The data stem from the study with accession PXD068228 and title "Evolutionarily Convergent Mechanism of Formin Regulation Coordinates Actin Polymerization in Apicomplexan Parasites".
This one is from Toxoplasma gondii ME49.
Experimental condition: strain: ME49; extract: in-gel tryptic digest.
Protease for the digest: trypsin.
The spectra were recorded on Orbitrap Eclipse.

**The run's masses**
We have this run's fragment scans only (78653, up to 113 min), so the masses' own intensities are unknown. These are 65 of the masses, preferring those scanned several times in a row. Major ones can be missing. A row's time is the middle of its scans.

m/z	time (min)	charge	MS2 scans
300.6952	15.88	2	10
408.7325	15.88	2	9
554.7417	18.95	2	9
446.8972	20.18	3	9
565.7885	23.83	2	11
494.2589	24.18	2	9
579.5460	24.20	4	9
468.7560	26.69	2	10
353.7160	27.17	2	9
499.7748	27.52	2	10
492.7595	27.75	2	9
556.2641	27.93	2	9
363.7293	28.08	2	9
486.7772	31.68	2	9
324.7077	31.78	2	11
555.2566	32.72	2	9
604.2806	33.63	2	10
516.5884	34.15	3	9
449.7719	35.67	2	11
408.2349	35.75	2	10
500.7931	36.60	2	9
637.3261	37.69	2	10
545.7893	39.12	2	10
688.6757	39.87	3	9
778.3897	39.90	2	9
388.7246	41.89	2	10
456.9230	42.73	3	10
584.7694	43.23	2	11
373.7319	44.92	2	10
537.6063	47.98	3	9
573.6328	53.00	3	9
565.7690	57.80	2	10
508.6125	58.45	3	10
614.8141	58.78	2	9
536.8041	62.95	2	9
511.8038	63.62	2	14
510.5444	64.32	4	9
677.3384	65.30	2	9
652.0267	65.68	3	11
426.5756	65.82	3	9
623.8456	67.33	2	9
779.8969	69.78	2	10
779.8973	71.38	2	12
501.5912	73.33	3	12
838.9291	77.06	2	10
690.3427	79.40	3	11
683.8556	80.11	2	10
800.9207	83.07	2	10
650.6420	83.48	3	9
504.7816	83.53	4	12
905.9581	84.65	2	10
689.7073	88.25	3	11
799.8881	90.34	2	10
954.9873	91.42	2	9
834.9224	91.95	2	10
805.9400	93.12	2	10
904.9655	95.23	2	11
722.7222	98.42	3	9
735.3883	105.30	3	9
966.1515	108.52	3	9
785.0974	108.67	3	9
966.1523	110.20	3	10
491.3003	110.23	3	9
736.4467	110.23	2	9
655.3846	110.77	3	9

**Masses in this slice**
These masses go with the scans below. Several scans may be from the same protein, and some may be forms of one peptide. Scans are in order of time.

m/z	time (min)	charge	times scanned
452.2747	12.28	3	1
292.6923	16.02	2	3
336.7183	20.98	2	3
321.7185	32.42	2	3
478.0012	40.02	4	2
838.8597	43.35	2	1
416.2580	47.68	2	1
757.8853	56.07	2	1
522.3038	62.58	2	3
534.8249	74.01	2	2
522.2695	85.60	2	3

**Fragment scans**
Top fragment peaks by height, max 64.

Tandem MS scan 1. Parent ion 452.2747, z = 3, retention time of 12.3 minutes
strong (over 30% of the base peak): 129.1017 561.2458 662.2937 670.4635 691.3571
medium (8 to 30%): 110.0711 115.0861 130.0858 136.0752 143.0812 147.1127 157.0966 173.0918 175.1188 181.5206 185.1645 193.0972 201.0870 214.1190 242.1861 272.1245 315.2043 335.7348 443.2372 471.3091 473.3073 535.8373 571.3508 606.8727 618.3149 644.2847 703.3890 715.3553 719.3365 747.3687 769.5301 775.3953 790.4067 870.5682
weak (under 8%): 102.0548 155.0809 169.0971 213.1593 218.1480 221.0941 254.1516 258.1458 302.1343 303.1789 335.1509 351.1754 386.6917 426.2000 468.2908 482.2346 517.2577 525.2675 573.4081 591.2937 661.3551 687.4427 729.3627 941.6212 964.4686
Candidate: AAAAAAVAALRRSR, strong
Assignments:
ion	m/z
a2	115.0861
b2	143.0812
y1	175.1188
b3	214.1190
y10++	535.8373
y11++	571.3508
y12++	606.8727
y5	687.4427

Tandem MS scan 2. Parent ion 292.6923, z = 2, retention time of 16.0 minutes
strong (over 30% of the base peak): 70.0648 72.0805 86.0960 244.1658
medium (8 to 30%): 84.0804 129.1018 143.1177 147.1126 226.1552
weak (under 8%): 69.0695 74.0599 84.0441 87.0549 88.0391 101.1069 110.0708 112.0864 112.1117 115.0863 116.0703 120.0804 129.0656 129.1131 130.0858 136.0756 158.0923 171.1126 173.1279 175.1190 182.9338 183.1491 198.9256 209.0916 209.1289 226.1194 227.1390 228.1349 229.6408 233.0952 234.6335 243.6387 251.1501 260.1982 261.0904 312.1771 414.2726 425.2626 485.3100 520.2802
Candidate: no reliable match

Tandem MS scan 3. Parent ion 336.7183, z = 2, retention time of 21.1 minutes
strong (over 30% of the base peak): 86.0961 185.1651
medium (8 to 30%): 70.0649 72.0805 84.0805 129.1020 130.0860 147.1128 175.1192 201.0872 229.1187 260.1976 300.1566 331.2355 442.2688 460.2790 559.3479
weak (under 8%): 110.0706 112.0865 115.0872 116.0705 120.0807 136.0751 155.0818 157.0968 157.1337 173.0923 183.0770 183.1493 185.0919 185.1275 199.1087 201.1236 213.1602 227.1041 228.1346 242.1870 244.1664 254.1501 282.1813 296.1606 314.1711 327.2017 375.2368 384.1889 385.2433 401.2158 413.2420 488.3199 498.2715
Candidate: none found

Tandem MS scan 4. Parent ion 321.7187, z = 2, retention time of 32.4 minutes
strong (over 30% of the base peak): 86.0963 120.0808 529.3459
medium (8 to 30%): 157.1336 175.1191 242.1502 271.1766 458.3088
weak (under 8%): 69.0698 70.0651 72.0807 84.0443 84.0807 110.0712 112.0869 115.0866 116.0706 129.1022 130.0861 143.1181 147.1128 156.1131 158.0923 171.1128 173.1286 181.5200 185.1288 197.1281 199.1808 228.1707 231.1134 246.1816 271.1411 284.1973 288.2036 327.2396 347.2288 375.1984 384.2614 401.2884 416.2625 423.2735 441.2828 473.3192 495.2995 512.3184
Candidate: no peptide assigned

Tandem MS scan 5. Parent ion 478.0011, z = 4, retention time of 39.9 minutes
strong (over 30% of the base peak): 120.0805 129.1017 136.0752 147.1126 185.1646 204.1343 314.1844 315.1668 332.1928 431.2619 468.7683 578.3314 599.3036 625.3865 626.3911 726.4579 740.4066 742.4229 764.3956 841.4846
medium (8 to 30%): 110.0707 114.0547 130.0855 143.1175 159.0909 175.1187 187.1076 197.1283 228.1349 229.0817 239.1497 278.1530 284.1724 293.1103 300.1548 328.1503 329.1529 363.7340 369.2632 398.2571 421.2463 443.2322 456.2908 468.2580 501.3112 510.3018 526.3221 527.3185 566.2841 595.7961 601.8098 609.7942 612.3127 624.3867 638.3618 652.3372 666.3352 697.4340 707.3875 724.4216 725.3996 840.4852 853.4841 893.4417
Candidate: LVRPDGSKYEGEFVQGK, very strong
Assignments:
ion	m/z
Imm-F	120.0805
y1-H2O	129.1017
y1-NH3	130.0855
Imm-Y	136.0752
y1	147.1126
a2	185.1646
y2-NH3	187.1076
y2	204.1343
internal-VQ	228.1349
y3-H2O	314.1844
y3-NH3	315.1668
y3	332.1928
b3	369.2632
y4	431.2619
internal-VRPD	468.2580
y15+++	566.2841
y5	578.3314
y16+++	599.3036
b11++	601.8098
b6	638.3618
b12++	666.3352
b7-H2O	707.3875
b7	725.3996
y7	764.3956
b8	853.4841
y8	893.4417

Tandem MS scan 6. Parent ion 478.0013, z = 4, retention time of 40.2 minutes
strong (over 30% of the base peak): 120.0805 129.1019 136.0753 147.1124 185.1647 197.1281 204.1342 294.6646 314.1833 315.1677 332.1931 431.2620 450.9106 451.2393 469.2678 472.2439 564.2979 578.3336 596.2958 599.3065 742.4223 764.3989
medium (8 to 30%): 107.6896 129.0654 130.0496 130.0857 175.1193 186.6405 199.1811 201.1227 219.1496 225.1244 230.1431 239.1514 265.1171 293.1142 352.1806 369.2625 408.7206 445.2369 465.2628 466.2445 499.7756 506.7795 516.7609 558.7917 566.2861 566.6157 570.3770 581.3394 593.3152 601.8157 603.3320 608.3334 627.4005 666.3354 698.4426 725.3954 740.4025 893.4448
The same precursor as scan 5 and at about the same time. The peaks in common include scan 5's y2, y3, y4, y5, y7, y8, y15+++ and y16+++.
Candidate: LVRPDGSKYEGEFVQGK, very strong
Assignments:
ion	m/z
Imm-F	120.0805
y1-H2O	129.1019
y1-NH3	130.0857
Imm-Y	136.0753
y1	147.1124
a2	185.1647
y2	204.1342
internal-YE-CO	265.1171
internal-YE	293.1142
y3-H2O	314.1833
y3-NH3	315.1677
y3	332.1931
b3	369.2625
y4	431.2620
b9-H2O++	499.7756
b10-H2O++	564.2979
y15+++	566.2861
y15+++ isotope	566.6157
y5	578.3336
b5	581.3394
y16+++	599.3065
b11++	601.8157
b12++	666.3354
b7	725.3954
y7	764.3989
y8	893.4448

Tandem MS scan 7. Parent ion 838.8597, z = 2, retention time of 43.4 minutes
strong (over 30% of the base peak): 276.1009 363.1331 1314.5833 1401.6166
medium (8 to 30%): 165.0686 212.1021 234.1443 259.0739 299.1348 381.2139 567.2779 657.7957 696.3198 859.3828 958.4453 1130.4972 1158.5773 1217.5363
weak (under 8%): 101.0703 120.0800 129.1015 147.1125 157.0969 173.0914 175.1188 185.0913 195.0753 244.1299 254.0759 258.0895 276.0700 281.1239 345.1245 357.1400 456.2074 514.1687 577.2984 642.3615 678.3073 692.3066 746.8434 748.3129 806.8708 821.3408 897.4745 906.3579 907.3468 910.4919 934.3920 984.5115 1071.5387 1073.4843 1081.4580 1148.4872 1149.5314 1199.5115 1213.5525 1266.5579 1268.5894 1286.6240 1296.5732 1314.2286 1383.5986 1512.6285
Candidate: M(ox)QSPSGDVYEGEFSK, very strong
Assignments:
ion	m/z
Imm-Q	101.0703
Imm-F	120.0800
y1-H2O	129.1015
y1	147.1125
internal-SP-CO	157.0969
internal-SP	185.0913
b2-CH4SO	212.1021
y2	234.1443
b2-H2O	258.0895
b2-NH3	259.0739
b2	276.1009
b3-CH4SO	299.1348
b3-H2O	345.1245
internal-PSGD	357.1400
b3	363.1331
y3	381.2139
internal-PSGDV	456.2074
y5	567.2779
y12++	657.7957
y6-H2O	678.3073
y13-H2O++	692.3066
y6	696.3198
y7	859.3828
y8	958.4453
y9	1073.4843
y10	1130.4972
y11-H2O	1199.5115
y11	1217.5363
y12-H2O	1296.5732
y12	1314.5833
y13-H2O	1383.5986
y13	1401.6166

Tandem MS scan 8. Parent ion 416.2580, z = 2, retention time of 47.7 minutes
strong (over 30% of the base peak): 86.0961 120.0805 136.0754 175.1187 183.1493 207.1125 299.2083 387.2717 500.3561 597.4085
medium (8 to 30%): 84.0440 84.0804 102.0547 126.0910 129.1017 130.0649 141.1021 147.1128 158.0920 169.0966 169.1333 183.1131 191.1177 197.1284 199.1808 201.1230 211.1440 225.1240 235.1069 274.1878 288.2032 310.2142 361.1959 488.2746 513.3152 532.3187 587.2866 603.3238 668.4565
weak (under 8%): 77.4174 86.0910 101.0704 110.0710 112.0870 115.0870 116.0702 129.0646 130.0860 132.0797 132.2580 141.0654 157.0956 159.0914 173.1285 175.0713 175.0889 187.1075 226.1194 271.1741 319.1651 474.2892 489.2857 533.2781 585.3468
Candidate: YAPLVLR, very strong
Assignments:
ion	m/z
Imm-L/I	86.0961
Imm-R-NH3	112.0870
Imm-Y	136.0754
internal-AP-CO	141.1021
y1-NH3	158.0920
internal-AP	169.0966
y1	175.1187
internal-PL-CO	183.1493
a2	207.1125
internal-PL	211.1440
b2	235.1069
y2-NH3	271.1741
y2	288.2032
y5++	299.2083
internal-PLV	310.2142
y3	387.2717
y4	500.3561
y5	597.4085

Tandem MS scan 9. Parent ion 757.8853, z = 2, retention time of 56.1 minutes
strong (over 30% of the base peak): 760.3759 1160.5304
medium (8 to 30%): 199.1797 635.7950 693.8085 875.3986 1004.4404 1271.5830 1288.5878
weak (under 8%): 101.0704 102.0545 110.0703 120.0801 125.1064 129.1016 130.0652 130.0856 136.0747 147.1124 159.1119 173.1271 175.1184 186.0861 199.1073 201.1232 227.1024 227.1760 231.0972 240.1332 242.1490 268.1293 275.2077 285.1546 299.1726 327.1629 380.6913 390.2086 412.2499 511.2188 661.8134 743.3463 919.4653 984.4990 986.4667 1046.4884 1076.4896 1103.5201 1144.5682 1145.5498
Candidate: LLQGVEDPC(cam)LSQR, very strong
Assignments:
ion	m/z
Imm-Q	101.0704
Imm-E	102.0545
internal-LS-CO	173.1271
y1	175.1184
internal-QG	186.0861
a2	199.1797
internal-LS	201.1232
b2	227.1760
internal-LQ	242.1490
internal-QGV	285.1546
internal-LQG	299.1726
y6++	380.6913
y3	390.2086
b4	412.2499
y11-H2O++	635.7950
y6-NH3	743.3463
y6	760.3759
y7	875.3986
y8	1004.4404
y9	1103.5201
y10	1160.5304
y11-NH3	1271.5830
y11	1288.5878

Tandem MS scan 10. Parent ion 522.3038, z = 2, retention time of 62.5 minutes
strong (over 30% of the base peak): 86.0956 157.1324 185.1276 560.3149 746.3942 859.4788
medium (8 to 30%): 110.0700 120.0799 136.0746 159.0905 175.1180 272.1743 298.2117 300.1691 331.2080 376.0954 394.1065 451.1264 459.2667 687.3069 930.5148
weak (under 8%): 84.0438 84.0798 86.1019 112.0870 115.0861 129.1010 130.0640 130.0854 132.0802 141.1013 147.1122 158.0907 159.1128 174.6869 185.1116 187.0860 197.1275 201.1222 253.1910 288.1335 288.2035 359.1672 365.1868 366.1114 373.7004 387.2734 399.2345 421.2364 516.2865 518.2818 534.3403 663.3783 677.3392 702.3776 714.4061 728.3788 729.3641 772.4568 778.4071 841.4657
Candidate: LALWTQGVR, very strong
Assignments:
ion	m/z
Imm-Q-NH3	84.0438
Imm-L/I	86.0956
Imm-R-NH3	112.0870
a2	157.1324
y1-NH3	158.0907
Imm-W	159.0905
y1	175.1180
b2	185.1276
internal-LW-CO	272.1743
internal-WT	288.1335
b3	298.2117
internal-LW	300.1691
y3	331.2080
y6-NH3++	365.1868
y6++	373.7004
y7-H2O++	421.2364
y4	459.2667
y5	560.3149
y6-H2O	728.3788
y6-NH3	729.3641
y6	746.3942
y7-H2O	841.4657
y7	859.4788
y8	930.5148

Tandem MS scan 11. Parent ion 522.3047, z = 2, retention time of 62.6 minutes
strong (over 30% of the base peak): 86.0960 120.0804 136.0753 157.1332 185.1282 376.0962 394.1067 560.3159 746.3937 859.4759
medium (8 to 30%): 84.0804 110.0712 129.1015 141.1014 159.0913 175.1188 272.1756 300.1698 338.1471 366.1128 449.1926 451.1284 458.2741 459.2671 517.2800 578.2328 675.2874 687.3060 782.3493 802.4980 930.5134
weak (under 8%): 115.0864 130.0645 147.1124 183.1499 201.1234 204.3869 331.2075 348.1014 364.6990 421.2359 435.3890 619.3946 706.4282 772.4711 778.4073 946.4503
Same precursor as scan 10 and at about the same time. The peaks in common include that scan's b2, y1, y3, y4, y5, y6, y7 and y8.
Candidate: LALWTQGVR, very strong
Assignments:
ion	m/z
Imm-L/I	86.0960
a2	157.1332
Imm-W	159.0913
y1	175.1188
b2	185.1282
internal-LW-CO	272.1756
internal-LW	300.1698
y3	331.2075
y6-H2O++	364.6990
y7-H2O++	421.2359
y4	459.2671
y5	560.3159
y6	746.3937
y7	859.4759
y8	930.5134

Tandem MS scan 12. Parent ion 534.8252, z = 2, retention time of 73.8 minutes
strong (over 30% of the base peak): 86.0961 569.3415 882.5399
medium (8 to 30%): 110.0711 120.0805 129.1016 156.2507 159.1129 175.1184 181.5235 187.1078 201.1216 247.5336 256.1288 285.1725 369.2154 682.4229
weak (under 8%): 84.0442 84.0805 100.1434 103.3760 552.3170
Candidate: SVSLLPPSLR, strong
Assignments:
ion	m/z
Imm-L/I	86.0961
a2	159.1129
y1	175.1184
b2	187.1078
internal-SL	201.1216
b3-H2O	256.1288
y5++	285.1725
b4-H2O	369.2154
y5-NH3	552.3170
y5	569.3415
y6	682.4229
y8	882.5399

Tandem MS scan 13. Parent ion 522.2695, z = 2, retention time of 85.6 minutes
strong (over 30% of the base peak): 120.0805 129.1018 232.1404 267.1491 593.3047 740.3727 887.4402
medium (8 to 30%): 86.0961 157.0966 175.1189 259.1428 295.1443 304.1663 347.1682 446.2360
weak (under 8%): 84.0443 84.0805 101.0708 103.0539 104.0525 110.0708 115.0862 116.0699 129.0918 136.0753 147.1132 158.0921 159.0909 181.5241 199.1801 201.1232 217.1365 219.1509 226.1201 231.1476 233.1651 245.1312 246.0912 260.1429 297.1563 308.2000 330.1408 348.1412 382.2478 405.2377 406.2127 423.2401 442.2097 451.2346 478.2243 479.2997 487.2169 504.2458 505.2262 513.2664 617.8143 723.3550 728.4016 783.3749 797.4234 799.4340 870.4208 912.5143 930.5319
Candidate: GVFFFVDGR, very strong
Assignments:
ion	m/z
Imm-F	120.0805
a2	129.1018
b2	157.0966
y1-NH3	158.0921
y1	175.1189
y2	232.1404
internal-FF-CO	267.1491
internal-FF	295.1443
y5++	297.1563
b3	304.1663
y3-NH3	330.1408
y3	347.1682
a4	423.2401
internal-FFF	442.2097
y4	446.2360
b4	451.2346
p-H2O++	513.2664
y5	593.3047
y6	740.3727
y7-NH3	870.4208
y7	887.4402

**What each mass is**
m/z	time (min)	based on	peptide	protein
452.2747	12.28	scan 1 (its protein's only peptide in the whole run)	AAAAAAVAALRRSR	Protein kinase, PfEST homolog (S8F0S5) (rests on one peptide)
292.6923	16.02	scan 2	unknown	-
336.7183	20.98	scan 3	unknown	-
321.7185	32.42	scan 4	unknown	-
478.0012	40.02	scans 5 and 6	LVRPDGSKYEGEFVQGK	MORN repeat-containing protein (A0A125YVG8)
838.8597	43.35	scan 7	M(ox)QSPSGDVYEGEFSK	MORN repeat-containing protein (A0A125YVG8)
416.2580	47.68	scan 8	YAPLVLR	CNH domain-containing protein (S8EQN5)
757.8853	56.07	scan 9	LLQGVEDPC(cam)LSQR	CNH domain-containing protein (S8EQN5)
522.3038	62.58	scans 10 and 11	LALWTQGVR	MORN repeat-containing protein (A0A125YVG8)
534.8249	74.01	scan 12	SVSLLPPSLR	Transmembrane protein (A0A125YZ28)
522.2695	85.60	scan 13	GVFFFVDGR	MORN repeat-containing protein (A0A125YVG8)

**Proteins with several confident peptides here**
- Scans 5, 6, 7, 10, 11 and 13: 4 peptides of MORN repeat-containing protein (TGME49_207830, A0A125YVG8). These scans cover residues 154-170, 226-240, 270-278 and 328-336 of its 366 residues.
- Scans 8 and 9: 2 peptides of CNH domain-containing protein (TGME49_315530, S8EQN5). These scans cover residues 643-649 and 679-691 of its 1145 residues.